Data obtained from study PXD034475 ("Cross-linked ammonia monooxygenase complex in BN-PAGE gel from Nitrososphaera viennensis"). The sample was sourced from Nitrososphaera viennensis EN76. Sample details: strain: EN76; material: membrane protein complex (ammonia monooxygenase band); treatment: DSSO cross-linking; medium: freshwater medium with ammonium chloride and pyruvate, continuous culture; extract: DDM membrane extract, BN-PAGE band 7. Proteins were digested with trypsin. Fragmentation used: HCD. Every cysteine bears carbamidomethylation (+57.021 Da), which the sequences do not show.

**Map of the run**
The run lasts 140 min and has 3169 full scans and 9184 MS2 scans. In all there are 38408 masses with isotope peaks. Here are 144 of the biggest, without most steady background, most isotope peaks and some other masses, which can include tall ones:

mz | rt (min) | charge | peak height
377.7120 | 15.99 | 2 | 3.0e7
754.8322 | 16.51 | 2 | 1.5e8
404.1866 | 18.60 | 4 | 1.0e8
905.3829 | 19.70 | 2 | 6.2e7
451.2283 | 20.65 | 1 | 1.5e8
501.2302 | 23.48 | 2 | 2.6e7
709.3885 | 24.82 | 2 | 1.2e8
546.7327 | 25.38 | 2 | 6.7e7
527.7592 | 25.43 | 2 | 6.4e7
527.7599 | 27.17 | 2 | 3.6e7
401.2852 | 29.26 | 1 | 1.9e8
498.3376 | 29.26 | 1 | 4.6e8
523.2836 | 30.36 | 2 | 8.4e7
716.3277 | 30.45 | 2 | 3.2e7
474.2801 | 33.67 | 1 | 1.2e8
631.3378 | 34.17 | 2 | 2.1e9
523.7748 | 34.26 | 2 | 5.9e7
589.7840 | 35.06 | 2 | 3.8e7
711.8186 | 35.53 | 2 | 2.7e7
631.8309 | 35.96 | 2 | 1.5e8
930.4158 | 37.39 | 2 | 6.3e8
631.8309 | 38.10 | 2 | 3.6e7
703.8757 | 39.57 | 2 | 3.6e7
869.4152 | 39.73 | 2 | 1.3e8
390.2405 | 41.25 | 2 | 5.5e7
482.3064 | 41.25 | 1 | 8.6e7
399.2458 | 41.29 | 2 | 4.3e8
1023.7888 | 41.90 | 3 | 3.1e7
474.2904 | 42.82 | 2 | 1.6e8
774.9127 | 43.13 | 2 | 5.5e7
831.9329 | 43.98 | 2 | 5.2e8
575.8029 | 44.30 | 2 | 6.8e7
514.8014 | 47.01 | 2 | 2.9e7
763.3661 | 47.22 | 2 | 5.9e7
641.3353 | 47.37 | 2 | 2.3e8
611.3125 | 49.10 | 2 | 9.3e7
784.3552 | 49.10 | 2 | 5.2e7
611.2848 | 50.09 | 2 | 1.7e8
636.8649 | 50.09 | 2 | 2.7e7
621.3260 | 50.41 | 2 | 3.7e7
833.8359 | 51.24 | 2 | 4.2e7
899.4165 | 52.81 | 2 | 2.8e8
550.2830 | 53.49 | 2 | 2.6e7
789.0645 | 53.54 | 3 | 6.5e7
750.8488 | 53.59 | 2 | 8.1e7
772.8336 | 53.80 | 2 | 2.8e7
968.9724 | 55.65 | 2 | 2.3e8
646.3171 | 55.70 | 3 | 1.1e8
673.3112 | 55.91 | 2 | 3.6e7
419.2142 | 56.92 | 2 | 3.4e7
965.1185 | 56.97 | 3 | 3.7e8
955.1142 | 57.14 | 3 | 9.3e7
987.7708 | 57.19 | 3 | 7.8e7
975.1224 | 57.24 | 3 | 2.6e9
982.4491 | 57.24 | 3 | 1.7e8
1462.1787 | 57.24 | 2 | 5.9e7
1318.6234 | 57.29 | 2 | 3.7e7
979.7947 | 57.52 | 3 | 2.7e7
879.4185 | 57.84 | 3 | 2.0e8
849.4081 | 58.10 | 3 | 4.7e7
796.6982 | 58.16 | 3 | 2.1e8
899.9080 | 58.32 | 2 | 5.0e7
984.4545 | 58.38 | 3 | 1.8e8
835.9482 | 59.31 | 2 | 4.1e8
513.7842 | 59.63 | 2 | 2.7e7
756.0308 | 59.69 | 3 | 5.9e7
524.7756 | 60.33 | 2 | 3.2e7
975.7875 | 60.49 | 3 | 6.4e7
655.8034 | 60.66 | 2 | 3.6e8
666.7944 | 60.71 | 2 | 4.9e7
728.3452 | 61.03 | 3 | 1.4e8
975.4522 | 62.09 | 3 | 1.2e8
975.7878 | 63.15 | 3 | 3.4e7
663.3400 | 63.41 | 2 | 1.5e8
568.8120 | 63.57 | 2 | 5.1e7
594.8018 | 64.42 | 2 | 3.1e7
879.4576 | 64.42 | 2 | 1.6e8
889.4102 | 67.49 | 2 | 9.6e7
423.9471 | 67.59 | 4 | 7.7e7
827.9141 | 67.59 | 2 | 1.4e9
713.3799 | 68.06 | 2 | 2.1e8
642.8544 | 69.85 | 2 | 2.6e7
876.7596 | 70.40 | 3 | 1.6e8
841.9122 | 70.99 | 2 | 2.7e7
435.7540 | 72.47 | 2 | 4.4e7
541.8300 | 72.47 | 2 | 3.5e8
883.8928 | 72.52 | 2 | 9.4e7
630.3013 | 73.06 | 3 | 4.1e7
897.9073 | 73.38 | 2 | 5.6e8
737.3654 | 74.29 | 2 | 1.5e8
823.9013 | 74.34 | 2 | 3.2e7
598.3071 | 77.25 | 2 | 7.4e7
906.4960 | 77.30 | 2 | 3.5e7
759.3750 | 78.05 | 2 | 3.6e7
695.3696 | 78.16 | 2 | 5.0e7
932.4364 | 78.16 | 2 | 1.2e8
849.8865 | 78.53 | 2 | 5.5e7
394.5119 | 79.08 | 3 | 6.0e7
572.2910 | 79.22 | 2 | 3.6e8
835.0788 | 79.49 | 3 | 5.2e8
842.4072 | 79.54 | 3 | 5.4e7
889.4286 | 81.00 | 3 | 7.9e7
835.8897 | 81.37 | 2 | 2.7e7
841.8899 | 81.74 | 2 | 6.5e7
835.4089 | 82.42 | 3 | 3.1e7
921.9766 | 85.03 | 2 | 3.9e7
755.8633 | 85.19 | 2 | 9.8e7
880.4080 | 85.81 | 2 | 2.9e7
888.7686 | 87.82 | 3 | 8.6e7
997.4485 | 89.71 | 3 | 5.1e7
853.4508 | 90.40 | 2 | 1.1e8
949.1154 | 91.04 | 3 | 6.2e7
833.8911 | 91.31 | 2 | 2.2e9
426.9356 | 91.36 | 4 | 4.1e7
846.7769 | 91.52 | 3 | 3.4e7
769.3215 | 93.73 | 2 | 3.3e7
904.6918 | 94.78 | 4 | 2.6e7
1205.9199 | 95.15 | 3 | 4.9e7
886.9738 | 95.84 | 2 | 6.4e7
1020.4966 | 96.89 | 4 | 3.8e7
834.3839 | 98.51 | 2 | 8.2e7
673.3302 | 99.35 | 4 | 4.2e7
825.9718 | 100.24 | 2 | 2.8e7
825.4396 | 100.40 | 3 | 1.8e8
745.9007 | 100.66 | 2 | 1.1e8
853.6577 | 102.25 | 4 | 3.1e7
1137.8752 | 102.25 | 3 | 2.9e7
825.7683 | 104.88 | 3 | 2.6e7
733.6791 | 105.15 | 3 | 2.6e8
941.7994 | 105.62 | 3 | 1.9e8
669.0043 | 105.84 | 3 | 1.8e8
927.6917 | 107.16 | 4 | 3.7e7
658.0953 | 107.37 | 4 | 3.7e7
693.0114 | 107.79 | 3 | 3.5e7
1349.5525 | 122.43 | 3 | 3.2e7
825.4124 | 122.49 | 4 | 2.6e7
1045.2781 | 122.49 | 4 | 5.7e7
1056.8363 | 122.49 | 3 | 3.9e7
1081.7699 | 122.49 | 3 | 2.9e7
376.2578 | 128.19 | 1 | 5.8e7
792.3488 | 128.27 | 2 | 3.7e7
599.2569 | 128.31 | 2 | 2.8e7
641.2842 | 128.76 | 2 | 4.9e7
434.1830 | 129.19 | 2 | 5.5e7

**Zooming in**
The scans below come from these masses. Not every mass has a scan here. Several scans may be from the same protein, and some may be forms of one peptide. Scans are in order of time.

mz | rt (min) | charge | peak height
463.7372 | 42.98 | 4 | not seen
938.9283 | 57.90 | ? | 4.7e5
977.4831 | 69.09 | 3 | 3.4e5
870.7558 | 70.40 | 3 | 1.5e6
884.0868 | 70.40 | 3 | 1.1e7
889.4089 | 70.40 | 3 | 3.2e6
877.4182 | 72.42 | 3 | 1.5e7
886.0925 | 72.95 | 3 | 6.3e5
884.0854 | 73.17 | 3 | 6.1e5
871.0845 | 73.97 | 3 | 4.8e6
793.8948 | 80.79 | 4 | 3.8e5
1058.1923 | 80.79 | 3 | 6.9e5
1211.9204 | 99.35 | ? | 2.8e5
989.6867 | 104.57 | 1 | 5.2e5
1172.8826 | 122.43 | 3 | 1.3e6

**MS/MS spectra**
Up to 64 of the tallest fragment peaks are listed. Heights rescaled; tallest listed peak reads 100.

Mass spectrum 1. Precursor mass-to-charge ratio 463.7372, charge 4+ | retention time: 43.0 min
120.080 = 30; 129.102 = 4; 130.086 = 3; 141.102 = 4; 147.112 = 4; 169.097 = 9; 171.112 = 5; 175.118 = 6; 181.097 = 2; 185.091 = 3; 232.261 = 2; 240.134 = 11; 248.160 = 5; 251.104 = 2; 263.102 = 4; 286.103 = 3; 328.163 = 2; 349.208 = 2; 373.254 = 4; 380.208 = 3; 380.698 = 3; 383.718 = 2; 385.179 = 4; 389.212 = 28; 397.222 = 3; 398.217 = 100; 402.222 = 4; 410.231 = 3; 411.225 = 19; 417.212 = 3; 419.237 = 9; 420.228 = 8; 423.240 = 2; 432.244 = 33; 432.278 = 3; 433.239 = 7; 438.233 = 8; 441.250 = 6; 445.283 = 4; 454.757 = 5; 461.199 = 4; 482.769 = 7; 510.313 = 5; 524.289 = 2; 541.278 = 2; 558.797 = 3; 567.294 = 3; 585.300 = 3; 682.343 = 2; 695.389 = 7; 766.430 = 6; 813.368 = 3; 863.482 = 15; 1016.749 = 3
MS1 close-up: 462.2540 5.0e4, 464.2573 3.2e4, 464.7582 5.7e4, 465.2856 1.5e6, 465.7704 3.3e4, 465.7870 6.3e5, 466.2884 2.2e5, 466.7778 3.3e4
Peaks accounted for:
- y1, 175.118
- y3, 373.254
- y4, 510.313
- y6, 695.389
- y7, 766.430
- y7²⁺, 383.718
- y8, 863.482
- y8²⁺, 432.244
- y9²⁺, 482.769
- b2, 169.097
- b3, 240.134
- b5, 438.233
- b6, 585.300
- y10-H2O²⁺, 524.289
- b5-H2O, 420.228
- b6-H2O, 567.294
- a2, 141.102
- APTF internal, 417.212
- PTFD internal, 461.199
- imm F, 120.080
Peptide call: PAAPTFDSTTPANAHVVR [0.99]
Protein: Uncharacterized protein (NVIE_016740, A0A060HS03)

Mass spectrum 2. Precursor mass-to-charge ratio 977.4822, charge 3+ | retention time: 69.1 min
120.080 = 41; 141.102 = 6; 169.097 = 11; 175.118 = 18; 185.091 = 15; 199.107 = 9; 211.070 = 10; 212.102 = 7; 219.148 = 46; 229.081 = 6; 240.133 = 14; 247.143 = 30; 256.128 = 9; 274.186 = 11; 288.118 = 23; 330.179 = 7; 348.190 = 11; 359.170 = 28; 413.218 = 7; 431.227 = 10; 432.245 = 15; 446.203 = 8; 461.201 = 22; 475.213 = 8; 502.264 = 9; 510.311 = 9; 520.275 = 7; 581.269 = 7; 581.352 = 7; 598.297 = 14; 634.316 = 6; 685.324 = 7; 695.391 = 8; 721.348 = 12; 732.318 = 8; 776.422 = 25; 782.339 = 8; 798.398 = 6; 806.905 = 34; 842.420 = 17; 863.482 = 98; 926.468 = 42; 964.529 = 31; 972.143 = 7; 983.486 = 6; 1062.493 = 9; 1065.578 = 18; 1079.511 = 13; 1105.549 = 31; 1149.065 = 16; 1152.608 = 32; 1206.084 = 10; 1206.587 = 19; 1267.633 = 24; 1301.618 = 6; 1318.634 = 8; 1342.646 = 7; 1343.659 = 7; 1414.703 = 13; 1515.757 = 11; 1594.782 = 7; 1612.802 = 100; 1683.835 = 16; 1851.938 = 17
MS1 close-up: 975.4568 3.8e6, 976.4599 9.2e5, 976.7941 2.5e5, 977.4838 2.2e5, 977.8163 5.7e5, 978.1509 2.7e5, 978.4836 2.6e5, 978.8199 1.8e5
Against scan 1, the neutral mass is about 1078.51 Da heavier. Recurring here: scan 1's y1, y4, y6, y8 and y8²⁺. Shifted by that mass: that scan's b3 to 1318.634 (b13 here).
Peaks accounted for:
- y1, 175.118
- y2, 274.186
- y4, 510.311
- y5, 581.352
- y6, 695.391
- y8, 863.482
- y8²⁺, 432.245
- y9, 964.529
- y10, 1065.578
- y11, 1152.608
- y12, 1267.633
- y13, 1414.703
- y14, 1515.757
- y15, 1612.802
- y15²⁺, 806.905
- y16, 1683.835
- y16²⁺, 842.420
- y18, 1851.938
- y18²⁺, 926.468
- y19²⁺, 983.486
- y21²⁺, 1105.549
- y22²⁺, 1149.065
- y23²⁺, 1206.084
- y26²⁺, 1342.646
- b2, 247.143
- b3, 348.190
- b5, 520.275
- b6, 634.316
- b7, 721.348
- b10, 1079.511
- b13, 1318.634
- y15-H2O, 1594.782
- y15-NH3²⁺, 798.398
- b3-H2O, 330.179
- b4-H2O, 431.227
- b5-H2O, 502.264
- b10-NH3, 1062.493
- b13-NH3, 1301.618
- a2, 219.148
- PA-CO internal, 141.102
- PA internal, 169.097
- SP internal, 185.091
- PT internal, 199.107
- NP internal, 212.102
- PAA internal, 240.133
- PFN internal, 359.170
- NSPF internal, 446.203
- PTFD internal, 461.201
- PFNPAA internal, 598.297
- imm F, 120.080
- y23²⁺+i, 1206.587
Peptide call: FVTTANSPFNPAAPTFDSTTPANAHVVR [0.99]
Protein: Uncharacterized protein (NVIE_016740, A0A060HS03)

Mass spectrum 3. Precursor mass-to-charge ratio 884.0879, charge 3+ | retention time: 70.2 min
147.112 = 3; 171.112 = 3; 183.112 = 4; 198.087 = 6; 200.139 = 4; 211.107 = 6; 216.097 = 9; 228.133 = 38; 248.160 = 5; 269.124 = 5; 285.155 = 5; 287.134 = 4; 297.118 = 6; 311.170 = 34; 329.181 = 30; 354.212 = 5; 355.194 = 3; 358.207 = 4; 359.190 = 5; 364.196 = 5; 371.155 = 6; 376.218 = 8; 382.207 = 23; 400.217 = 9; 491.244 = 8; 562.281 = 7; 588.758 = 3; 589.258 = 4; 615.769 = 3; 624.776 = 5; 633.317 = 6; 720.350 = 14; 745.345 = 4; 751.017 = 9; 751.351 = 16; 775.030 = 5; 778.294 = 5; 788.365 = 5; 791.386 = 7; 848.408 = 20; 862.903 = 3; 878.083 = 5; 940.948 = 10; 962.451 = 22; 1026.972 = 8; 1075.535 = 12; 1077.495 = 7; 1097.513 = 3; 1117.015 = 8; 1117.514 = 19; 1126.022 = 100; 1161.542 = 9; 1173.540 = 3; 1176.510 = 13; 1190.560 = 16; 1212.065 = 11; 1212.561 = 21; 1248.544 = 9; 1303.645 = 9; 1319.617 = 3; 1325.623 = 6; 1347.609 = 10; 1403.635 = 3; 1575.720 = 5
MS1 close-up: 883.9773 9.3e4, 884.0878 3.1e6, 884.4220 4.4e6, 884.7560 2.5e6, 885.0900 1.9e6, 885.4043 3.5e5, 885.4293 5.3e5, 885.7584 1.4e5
Peaks accounted for:
- y1, 147.112
- y2, 248.160
- y3, 376.218
- y4, 491.244
- y5, 562.281
- y6, 633.317
- y7, 720.350
- y8, 791.386
- y9, 848.408
- y10, 962.451
- y11, 1075.535
- y12, 1190.560
- y13, 1303.645
- y17²⁺, 862.903
- y19²⁺, 940.948
- y21²⁺, 1026.972
- y22²⁺, 1077.495
- y23²⁺, 1126.022
- y24²⁺, 1161.542
- y25²⁺, 1212.065
- b2, 228.133
- b3, 329.181
- b4, 400.217
- b13, 1248.544
- b14, 1347.609
- b16, 1575.720
- y3-H2O, 358.207
- y3-NH3, 359.190
- y12-NH3, 1173.540
- y23-H2O²⁺, 1117.015
- y23-NH3²⁺, 1117.514
- b2-NH3, 211.107
- b3-H2O, 311.170
- b4-H2O, 382.207
- a2, 200.139
- a14, 1319.617
- prec-H2O³⁺, 878.083
- prec²⁺, 1325.623
- AV internal, 171.112
- NT-H2O internal, 198.087
- NT internal, 216.097
- NTA-H2O internal, 269.124
- LNG internal, 285.155
- NTA internal, 287.134
- PTGD internal, 371.155
- y25²⁺+i, 1212.561
Peptide call: INTAPTGDGVNDAVIDLNGASAADQTK and a sodium ion in place of a proton (+21.982 Da), position not fixed by the fragments [0.90]
Protein: Uncharacterized protein (NVIE_016740, A0A060HS03)

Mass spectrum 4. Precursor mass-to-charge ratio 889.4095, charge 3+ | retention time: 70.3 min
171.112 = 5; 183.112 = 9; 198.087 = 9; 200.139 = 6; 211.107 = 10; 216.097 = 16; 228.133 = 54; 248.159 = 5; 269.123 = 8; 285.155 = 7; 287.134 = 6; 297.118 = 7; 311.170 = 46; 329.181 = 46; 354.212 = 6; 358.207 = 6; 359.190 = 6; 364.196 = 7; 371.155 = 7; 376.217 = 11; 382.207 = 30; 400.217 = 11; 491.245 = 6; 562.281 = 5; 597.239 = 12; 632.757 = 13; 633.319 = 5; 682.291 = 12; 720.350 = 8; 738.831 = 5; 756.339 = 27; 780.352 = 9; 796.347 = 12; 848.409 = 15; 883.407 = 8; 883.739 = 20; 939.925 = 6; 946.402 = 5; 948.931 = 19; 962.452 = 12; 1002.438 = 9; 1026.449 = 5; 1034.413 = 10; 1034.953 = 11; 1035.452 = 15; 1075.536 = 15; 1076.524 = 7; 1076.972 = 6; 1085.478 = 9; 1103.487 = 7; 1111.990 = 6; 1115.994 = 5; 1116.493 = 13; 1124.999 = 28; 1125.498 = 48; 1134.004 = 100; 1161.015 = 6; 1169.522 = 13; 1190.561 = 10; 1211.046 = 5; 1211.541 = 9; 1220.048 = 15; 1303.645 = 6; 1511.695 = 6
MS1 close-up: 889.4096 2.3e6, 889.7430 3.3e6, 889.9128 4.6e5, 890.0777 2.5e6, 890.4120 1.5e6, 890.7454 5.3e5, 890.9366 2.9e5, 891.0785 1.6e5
Relative to scan 3, this peptide measures about 15.96 Da heavier. Shared peaks include scan 3's y5, y6, y7, y9, y10, y11, y12 and y13. Shifted by that mass, divided by the ion's charge: scan 3's y19²⁺ to 948.931, y21²⁺ to 1034.953, y22²⁺ to 1085.478, y23²⁺ to 1134.004, y24²⁺ to 1169.522.
Peaks accounted for:
- y2, 248.159
- y3, 376.217
- y4, 491.245
- y5, 562.281
- y6, 633.319
- y7, 720.350
- y9, 848.409
- y10, 962.452
- y11, 1075.536
- y12, 1190.561
- y13, 1303.645
- y19²⁺, 948.931
- y21²⁺, 1034.953
- y22²⁺, 1085.478
- y23²⁺, 1134.004
- y24²⁺, 1169.522
- y25²⁺, 1220.048
- b2, 228.133
- b3, 329.181
- b4, 400.217
- y3-H2O, 358.207
- y3-NH3, 359.190
- y19-H2O²⁺, 939.925
- y21-NH3²⁺, 1026.449
- y22-NH3²⁺, 1076.972
- y23-H2O²⁺, 1124.999
- y23-NH3²⁺, 1125.498
- y24-NH3²⁺, 1161.015
- y25-H2O²⁺, 1211.046
- y25-NH3²⁺, 1211.541
- b2-NH3, 211.107
- b3-H2O, 311.170
- b4-H2O, 382.207
- a2, 200.139
- prec-H2O³⁺, 883.407
- prec-NH3³⁺, 883.739
- AV internal, 171.112
- NT-H2O internal, 198.087
- NT internal, 216.097
- NTA-H2O internal, 269.123
- LNG internal, 285.155
- NTA internal, 287.134
- PTGD internal, 371.155
- y21²⁺+i, 1035.452
Peptide call: INTAPTGDGVNDAVIDLNGASAADQTK + a calcium ion in place of two protons (+37.947 Da) (site open) [0.90]
Protein: Uncharacterized protein (NVIE_016740, A0A060HS03)

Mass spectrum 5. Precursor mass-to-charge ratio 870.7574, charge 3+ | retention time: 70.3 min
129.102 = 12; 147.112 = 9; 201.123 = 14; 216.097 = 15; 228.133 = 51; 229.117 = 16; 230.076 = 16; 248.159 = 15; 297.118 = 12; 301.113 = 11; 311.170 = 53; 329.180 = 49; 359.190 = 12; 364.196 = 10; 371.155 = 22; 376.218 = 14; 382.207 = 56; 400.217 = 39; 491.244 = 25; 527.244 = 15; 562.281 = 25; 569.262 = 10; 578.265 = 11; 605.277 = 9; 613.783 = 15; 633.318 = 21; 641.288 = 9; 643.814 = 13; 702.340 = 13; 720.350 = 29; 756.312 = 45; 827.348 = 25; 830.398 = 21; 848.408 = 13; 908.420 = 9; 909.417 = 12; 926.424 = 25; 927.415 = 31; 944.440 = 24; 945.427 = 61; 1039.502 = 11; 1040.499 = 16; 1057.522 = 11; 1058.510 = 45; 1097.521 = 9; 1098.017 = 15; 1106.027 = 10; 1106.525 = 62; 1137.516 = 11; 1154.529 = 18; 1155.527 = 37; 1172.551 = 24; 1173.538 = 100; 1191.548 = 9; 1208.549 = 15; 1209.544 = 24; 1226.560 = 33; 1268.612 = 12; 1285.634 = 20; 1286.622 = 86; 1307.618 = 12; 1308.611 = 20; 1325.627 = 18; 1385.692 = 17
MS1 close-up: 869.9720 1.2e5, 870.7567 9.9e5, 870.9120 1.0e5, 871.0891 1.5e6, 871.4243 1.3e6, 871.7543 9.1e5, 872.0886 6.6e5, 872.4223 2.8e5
Peaks accounted for: -
Peptide call: none found

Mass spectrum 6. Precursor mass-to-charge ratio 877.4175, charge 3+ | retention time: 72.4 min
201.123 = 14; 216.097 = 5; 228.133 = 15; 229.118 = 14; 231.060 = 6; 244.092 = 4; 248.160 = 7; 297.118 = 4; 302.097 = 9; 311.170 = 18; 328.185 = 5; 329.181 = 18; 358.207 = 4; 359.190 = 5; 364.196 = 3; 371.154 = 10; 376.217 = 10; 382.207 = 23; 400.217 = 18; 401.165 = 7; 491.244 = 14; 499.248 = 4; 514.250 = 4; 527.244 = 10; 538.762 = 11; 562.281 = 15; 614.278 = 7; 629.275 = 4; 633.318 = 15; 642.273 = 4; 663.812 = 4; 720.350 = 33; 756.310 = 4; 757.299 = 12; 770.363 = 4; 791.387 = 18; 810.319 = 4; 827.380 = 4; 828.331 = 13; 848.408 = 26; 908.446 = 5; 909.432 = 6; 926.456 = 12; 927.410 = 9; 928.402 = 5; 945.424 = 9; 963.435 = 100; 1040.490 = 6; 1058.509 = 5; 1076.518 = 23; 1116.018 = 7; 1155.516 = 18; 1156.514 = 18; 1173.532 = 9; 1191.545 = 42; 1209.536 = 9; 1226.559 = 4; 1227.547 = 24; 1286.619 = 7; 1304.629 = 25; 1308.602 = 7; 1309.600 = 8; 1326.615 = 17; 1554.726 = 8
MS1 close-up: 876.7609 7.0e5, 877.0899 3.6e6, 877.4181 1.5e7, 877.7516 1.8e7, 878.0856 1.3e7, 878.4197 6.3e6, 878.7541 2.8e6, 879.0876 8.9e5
Compared with scan 3, this peptide measures about 20.01 Da lighter. Shared peaks include scan 3's y2, y3, y4, y5, y6, y7, y8 and y9. Shifted by that mass, divided by the ion's charge: scan 3's y23²⁺ to 1116.018.
Peaks accounted for:
- y2, 248.160
- y3, 376.217
- y4, 491.244
- y5, 562.281
- y6, 633.318
- y7, 720.350
- y8, 791.387
- y9, 848.408
- y10, 963.435
- y11, 1076.518
- y11²⁺, 538.762
- y12, 1191.545
- y13, 1304.629
- y23²⁺, 1116.018
- b2, 228.133
- b3, 329.181
- b4, 400.217
- b8, 770.363
- b9, 827.380
- b10, 926.456
- b12, 1156.514
- b13, 1227.547
- b14, 1326.615
- b16, 1554.726
- y3-H2O, 358.207
- y3-NH3, 359.190
- y10-H2O, 945.424
- y11-H2O, 1058.509
- y12-H2O, 1173.532
- y13-H2O, 1286.619
- b3-H2O, 311.170
- b4-H2O, 382.207
- b10-H2O, 908.446
- b10-NH3, 909.432
- b13-H2O, 1209.536
- b14-H2O, 1308.602
- ID-CO internal, 201.123
- NT internal, 216.097
- ID internal, 229.118
- N[+0.9840]D internal, 231.060
- DQ internal, 244.092
- N[+0.9840]DA internal, 302.097
- VID internal, 328.185
- PTGD internal, 371.154
- VN[+0.9840]DA internal, 401.165
- PTGDGV internal, 527.244
- b14-H2O+i, 1309.600
Peptide call: INTAPTGDGVN[+0.9840]DAVIDLN[+0.9840]GASAADQTK [0.75]
Protein: Uncharacterized protein (NVIE_016740, A0A060HS03), if the peptide is right

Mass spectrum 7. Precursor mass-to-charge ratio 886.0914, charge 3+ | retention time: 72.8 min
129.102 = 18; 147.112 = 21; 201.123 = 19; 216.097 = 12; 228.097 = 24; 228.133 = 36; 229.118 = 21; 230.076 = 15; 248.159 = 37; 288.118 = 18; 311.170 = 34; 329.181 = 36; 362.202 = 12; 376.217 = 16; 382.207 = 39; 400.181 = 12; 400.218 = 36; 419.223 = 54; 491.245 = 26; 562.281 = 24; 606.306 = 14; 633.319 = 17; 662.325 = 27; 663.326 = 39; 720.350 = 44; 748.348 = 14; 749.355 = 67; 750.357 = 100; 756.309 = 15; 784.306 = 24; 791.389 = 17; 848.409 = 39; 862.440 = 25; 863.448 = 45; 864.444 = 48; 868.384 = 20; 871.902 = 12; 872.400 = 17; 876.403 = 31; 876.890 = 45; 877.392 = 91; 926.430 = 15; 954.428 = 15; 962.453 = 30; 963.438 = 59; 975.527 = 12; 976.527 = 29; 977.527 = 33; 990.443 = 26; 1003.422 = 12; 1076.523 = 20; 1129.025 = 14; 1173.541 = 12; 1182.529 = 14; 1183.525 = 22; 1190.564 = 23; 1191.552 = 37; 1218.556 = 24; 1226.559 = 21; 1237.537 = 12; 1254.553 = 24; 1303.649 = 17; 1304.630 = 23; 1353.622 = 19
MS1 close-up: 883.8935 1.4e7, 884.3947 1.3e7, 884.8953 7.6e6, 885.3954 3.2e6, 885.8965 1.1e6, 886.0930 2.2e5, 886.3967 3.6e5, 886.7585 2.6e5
Compared with scan 3, the neutral mass is about 6.01 Da heavier. The peaks in common include scan 3's y5, y6, y7, y8, y9, y10, y12 and y13. Shifted by that mass, divided by the ion's charge: scan 3's b13 to 1254.553, b14 to 1353.622, y23²⁺ to 1129.025.
Peaks accounted for:
- y1, 147.112
- y2, 248.159
- y3, 376.217
- y4, 491.245
- y5, 562.281
- y6, 633.319
- y7, 720.350
- y8, 791.389
- y9, 848.409
- y10, 962.453
- y12, 1190.564
- y13, 1303.649
- y23²⁺, 1129.025
- b2, 228.133
- b3, 329.181
- b4, 400.218
- b12, 1183.525
- b13, 1254.553
- b14, 1353.622
- y1-H2O, 129.102
- y12-NH3, 1173.541
- b3-H2O, 311.170
- b4-H2O, 382.207
- b13-NH3, 1237.537
- a13, 1226.559
- GAS internal, 216.097
- GDG internal, 230.076
- VNDA internal, 400.181
Peptide call: INTAPT[+27.9949]GDGVNDAVIDLNGASAADQTK [0.80]
Protein: Uncharacterized protein (NVIE_016740, A0A060HS03), if the peptide is right

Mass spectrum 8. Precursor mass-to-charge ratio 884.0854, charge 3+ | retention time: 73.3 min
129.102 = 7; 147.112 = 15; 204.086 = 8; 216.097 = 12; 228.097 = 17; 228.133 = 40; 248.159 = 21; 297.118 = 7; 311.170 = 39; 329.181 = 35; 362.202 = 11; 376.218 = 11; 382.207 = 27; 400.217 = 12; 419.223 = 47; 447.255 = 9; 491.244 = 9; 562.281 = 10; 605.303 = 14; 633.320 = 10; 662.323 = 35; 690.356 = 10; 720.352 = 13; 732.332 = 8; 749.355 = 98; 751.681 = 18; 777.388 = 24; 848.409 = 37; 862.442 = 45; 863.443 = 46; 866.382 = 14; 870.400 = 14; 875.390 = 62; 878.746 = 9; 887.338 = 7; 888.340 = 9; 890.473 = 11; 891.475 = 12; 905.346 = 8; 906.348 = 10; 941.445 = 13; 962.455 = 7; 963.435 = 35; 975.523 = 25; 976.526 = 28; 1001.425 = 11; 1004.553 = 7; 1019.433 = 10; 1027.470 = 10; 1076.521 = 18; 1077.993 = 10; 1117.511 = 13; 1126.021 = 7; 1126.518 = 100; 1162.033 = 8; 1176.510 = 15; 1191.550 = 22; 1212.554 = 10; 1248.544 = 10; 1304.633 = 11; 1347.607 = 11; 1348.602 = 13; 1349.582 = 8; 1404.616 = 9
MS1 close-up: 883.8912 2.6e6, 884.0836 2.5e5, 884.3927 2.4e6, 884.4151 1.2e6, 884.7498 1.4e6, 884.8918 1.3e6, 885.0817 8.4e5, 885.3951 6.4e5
The same precursor as scan 3, but 3 min later. A modification may sit on another residue here, which would move the fragments between the two sites. Recurring here: that scan's y3, y4, y5, y6, y7, y9, y10 and y23²⁺.
Peaks accounted for:
- y1, 147.112
- y2, 248.159
- y3, 376.218
- y4, 491.244
- y5, 562.281
- y6, 633.320
- y7, 720.352
- y9, 848.409
- y10, 962.455
- y23²⁺, 1126.021
- b2, 228.133
- b3, 329.181
- b4, 400.217
- b13, 1248.544
- b14, 1347.607
- y1-H2O, 129.102
- y23-NH3²⁺, 1117.511
- b3-H2O, 311.170
- b4-H2O, 382.207
- GAS internal, 216.097
- b14+i, 1348.602
Peptide call: INTAPTGDGVNDAVIDLNGASAADQTK plus a sodium ion in place of a proton (+21.982 Da), site not determined [0.90]
Protein: Uncharacterized protein (NVIE_016740, A0A060HS03)

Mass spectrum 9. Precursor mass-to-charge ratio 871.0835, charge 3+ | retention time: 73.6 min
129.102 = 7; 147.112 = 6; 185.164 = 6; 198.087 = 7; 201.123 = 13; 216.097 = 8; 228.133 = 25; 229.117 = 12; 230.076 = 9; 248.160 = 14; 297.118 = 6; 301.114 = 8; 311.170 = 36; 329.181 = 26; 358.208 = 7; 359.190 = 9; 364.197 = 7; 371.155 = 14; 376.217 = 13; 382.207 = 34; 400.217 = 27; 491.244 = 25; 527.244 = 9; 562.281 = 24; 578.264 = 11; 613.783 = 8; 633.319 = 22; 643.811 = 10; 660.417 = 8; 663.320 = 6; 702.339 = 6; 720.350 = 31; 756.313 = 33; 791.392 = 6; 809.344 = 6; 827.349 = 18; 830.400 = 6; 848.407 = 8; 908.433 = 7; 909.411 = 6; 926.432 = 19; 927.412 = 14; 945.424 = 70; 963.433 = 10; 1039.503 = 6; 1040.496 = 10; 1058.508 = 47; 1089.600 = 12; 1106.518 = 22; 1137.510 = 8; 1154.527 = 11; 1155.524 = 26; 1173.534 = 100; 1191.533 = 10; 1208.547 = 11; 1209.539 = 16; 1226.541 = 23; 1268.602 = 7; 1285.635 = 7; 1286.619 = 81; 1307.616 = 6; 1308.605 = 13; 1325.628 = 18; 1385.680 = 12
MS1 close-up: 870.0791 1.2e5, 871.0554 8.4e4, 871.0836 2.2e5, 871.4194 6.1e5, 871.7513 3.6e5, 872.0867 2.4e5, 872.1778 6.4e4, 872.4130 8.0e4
Against scan 8, the neutral mass is about 39.01 Da lighter. Recurring here: that scan's y1, y2, y3, y4, y5, y6, y7 and y9. Shifted by that mass, divided by the ion's charge: scan 8's y23²⁺ to 1106.518.
Peaks accounted for:
- y1, 147.112
- y2, 248.160
- y3, 376.217
- y4, 491.244
- y5, 562.281
- y6, 633.319
- y7, 720.350
- y8, 791.392
- y9, 848.407
- y10, 945.424
- y11, 1058.508
- y12, 1173.534
- y13, 1286.619
- y13²⁺, 643.811
- y14, 1385.680
- y23²⁺, 1106.518
- b2, 228.133
- b3, 329.181
- b4, 400.217
- b11, 1040.496
- b12, 1155.524
- b14, 1325.628
- y1-H2O, 129.102
- y3-H2O, 358.208
- y3-NH3, 359.190
- y7-H2O, 702.339
- y9-H2O, 830.400
- y10-H2O, 927.412
- y12-H2O²⁺, 578.264
- y13-H2O, 1268.602
- b3-H2O, 311.170
- b4-H2O, 382.207
- b12-H2O, 1137.510
- b13-H2O, 1208.547
- b13-NH3, 1209.539
- b14-H2O, 1307.616
- b14-NH3, 1308.605
- NT-H2O internal, 198.087
- ID-CO internal, 201.123
- NT internal, 216.097
- ID internal, 229.117
- ND internal, 230.076
- NDA internal, 301.114
- PTGD internal, 371.155
- PTGDGV internal, 527.244
Peptide call: INTAPTGDGVNDAVIDLN[-17.0265]GASAADQTK [0.75]
Protein: Uncharacterized protein (NVIE_016740, A0A060HS03), if the peptide is right

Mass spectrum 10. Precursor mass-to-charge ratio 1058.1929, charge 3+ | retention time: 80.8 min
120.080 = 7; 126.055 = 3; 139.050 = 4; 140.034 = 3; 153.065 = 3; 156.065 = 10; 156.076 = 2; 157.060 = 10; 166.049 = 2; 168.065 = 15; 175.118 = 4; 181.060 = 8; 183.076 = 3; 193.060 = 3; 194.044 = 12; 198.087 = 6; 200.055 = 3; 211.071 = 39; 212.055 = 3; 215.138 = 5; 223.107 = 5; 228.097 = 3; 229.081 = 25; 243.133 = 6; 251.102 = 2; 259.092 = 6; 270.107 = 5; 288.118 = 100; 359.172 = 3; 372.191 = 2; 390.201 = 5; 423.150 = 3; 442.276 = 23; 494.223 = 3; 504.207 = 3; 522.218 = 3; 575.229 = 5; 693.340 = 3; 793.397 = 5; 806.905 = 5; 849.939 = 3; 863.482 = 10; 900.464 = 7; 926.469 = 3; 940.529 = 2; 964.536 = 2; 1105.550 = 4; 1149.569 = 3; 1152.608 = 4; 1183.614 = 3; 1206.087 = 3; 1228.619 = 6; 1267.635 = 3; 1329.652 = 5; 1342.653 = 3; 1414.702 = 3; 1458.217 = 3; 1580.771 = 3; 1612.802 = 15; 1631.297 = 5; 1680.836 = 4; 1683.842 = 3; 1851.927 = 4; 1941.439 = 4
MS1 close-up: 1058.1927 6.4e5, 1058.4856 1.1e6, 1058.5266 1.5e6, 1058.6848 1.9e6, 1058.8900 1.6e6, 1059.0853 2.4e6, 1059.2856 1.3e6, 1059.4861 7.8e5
Compared with scan 2, the neutral mass is about 242.13 Da heavier. The peaks in common include scan 2's y15, y15²⁺, y16, y18, y18²⁺, y21²⁺, y23²⁺ and y26²⁺.
Peaks accounted for:
- y1, 175.118
- y8, 863.482
- y9, 964.536
- y11, 1152.608
- y12, 1267.635
- y13, 1414.702
- y15, 1612.802
- y15²⁺, 806.905
- y16, 1683.842
- y18, 1851.927
- y18²⁺, 926.469
- y21²⁺, 1105.550
- y23²⁺, 1206.087
- y26²⁺, 1342.653
- b2, 243.133
- b3, 390.201
- b3-H2O, 372.191
- a2, 215.138
- PFN internal, 359.172
- imm F, 120.080
Peptide call: ELFVTTANSPFNPAAPTFDSTTPANAHVVR [0.90]
Protein: Uncharacterized protein (NVIE_016740, A0A060HS03)

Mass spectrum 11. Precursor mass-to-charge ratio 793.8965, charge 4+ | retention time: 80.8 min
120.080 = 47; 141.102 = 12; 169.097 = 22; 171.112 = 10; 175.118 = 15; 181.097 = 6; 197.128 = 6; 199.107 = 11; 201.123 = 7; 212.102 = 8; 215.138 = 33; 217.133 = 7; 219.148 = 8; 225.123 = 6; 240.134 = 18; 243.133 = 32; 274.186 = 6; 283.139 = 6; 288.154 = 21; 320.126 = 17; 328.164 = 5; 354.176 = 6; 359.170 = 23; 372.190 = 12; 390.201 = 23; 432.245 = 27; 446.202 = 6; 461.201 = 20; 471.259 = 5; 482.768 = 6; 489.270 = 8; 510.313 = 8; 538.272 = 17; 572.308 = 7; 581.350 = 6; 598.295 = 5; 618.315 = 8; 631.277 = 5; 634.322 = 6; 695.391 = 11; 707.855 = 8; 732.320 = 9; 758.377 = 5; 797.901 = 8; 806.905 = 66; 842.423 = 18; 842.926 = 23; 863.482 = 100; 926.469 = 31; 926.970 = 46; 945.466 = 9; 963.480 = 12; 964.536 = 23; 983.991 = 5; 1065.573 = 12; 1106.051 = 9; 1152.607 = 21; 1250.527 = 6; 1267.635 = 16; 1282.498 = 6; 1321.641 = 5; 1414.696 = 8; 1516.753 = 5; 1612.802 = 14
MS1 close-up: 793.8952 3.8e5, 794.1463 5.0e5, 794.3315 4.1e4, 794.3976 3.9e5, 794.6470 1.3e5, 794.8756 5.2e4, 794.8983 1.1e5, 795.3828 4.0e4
Same neutral mass as scan 10, at another charge and at about the same time. Recurring here: scan 10's y8, y9, y11, y12, y13, y15, y15²⁺ and y18²⁺.
Peaks accounted for:
- y1, 175.118
- y2, 274.186
- y4, 510.313
- y5, 581.350
- y6, 695.391
- y8, 863.482
- y8²⁺, 432.245
- y9, 964.536
- y9²⁺, 482.768
- y10, 1065.573
- y11, 1152.607
- y12, 1267.635
- y12²⁺, 634.322
- y13, 1414.696
- y13²⁺, 707.855
- y14²⁺, 758.377
- y15, 1612.802
- y15²⁺, 806.905
- y15³⁺, 538.272
- y16²⁺, 842.423
- y18²⁺, 926.469
- b2, 243.133
- b3, 390.201
- b4, 489.270
- b9, 963.480
- b12, 1321.641
- y15-H2O²⁺, 797.901
- b2-H2O, 225.123
- b3-H2O, 372.190
- b4-H2O, 471.259
- b5-H2O, 572.308
- b9-H2O, 945.466
- a2, 215.138
- PA-CO internal, 141.102
- PA internal, 169.097
- PT-CO internal, 171.112
- PT-H2O internal, 181.097
- PT internal, 199.107
- VT internal, 201.123
- NP internal, 212.102
- PAA internal, 240.134
- NPA internal, 283.139
- NPAA internal, 354.176
- PFN internal, 359.170
- NSPF internal, 446.202
- PTFD internal, 461.201
- PFNPAA internal, 598.295
- imm F, 120.080
- y16²⁺+i, 842.926
- y18²⁺+i, 926.970
Peptide call: ELFVTTANSPFNPAAPTFDSTTPANAHVVR [0.99]
Protein: Uncharacterized protein (NVIE_016740, A0A060HS03)

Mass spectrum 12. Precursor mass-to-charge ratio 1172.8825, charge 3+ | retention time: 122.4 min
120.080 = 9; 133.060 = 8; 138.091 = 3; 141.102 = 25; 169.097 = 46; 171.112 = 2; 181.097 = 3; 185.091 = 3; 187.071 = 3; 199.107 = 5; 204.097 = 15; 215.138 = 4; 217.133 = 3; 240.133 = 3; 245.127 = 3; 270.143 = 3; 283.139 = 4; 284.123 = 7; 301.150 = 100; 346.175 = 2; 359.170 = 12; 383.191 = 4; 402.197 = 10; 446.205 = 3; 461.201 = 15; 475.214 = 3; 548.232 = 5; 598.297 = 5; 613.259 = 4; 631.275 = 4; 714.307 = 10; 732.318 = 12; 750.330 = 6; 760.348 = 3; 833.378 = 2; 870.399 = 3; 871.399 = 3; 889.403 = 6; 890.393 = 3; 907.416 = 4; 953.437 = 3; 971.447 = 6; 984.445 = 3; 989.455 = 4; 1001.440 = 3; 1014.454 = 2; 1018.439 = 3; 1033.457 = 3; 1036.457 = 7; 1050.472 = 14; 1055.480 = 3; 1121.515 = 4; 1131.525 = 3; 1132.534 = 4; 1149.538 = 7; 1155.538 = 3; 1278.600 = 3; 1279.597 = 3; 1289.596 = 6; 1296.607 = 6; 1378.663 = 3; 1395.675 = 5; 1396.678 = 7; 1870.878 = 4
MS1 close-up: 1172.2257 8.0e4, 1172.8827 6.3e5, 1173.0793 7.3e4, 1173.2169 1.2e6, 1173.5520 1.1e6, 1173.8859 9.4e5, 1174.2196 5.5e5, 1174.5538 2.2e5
Peaks accounted for:
- y1, 133.060
- y2, 204.097
- y3, 301.150
- y4, 402.197
- y10, 1050.472
- y11, 1121.515
- y13, 1289.596
- b8, 760.348
- b9, 907.416
- b10, 1036.457
- b11, 1149.538
- b12, 1296.607
- b13, 1395.675
- y2-NH3, 187.071
- y3-H2O, 283.139
- y3-NH3, 284.123
- b4-H2O, 383.191
- b9-H2O, 889.403
- b9-NH3, 890.393
- b10-H2O, 1018.439
- b11-H2O, 1131.525
- b12-H2O, 1278.600
- a2, 215.138
- PA-CO internal, 141.102
- PA internal, 169.097
- IG internal, 171.112
- PT-H2O internal, 181.097
- SP internal, 185.091
- PT internal, 199.107
- PF-CO internal, 217.133
- PAA internal, 240.133
- PF internal, 245.127
- APT internal, 270.143
- PTF internal, 346.175
- PFN internal, 359.170
- NSPF internal, 446.205
- PTFD internal, 461.201
- PTFDS internal, 548.232
- PFNPAA internal, 598.297
- imm F, 120.080
- b11-H2O+i, 1132.534
- b12-H2O+i, 1279.597
- b13+i, 1396.678
Peptide call: EIGTSSGQFELFVTTANSPFNPAAPTFDSTTPAN [0.90]
Protein: Uncharacterized protein (NVIE_016740, A0A060HS03)

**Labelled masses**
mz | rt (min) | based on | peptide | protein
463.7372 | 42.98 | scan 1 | PAAPTFDSTTPANAHVVR | Uncharacterized protein (A0A060HS03)
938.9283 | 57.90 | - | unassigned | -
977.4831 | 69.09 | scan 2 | FVTTANSPFNPAAPTFDSTTPANAHVVR | Uncharacterized protein (A0A060HS03)
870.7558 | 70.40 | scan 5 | unassigned | -
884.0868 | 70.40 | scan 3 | INTAPTGDGVNDAVIDLNGASAADQTK, carrying a sodium ion in place of a proton (+21.982 Da) at an undetermined site | Uncharacterized protein (A0A060HS03)
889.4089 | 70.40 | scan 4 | INTAPTGDGVNDAVIDLNGASAADQTK + a calcium ion in place of two protons (+37.947 Da) (site open) | Uncharacterized protein (A0A060HS03)
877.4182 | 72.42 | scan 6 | INTAPTGDGVN[+0.9840]DAVIDLN[+0.9840]GASAADQTK (uncertain) | Uncharacterized protein (A0A060HS03), if the peptide is right
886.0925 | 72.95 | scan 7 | INTAPT[+27.9949]GDGVNDAVIDLNGASAADQTK (uncertain) | Uncharacterized protein (A0A060HS03), if the peptide is right
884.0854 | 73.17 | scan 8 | INTAPTGDGVNDAVIDLNGASAADQTK, carrying a sodium ion in place of a proton (+21.982 Da) at an undetermined site | Uncharacterized protein (A0A060HS03)
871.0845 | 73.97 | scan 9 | INTAPTGDGVNDAVIDLN[-17.0265]GASAADQTK (uncertain) | Uncharacterized protein (A0A060HS03), if the peptide is right
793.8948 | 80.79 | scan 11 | ELFVTTANSPFNPAAPTFDSTTPANAHVVR | Uncharacterized protein (A0A060HS03)
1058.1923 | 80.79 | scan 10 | ELFVTTANSPFNPAAPTFDSTTPANAHVVR | Uncharacterized protein (A0A060HS03)
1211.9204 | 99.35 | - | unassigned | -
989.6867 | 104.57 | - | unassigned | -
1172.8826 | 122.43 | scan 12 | EIGTSSGQFELFVTTANSPFNPAAPTFDSTTPAN | Uncharacterized protein (A0A060HS03)

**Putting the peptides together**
- Scans 1, 2, 3, 4, 8, 10, 11 and 12: 5 peptides of Uncharacterized protein (NVIE_016740, A0A060HS03). These scans cover residues 102-167 of its 1202 residues. Scans 6, 7 and 9 may belong here too.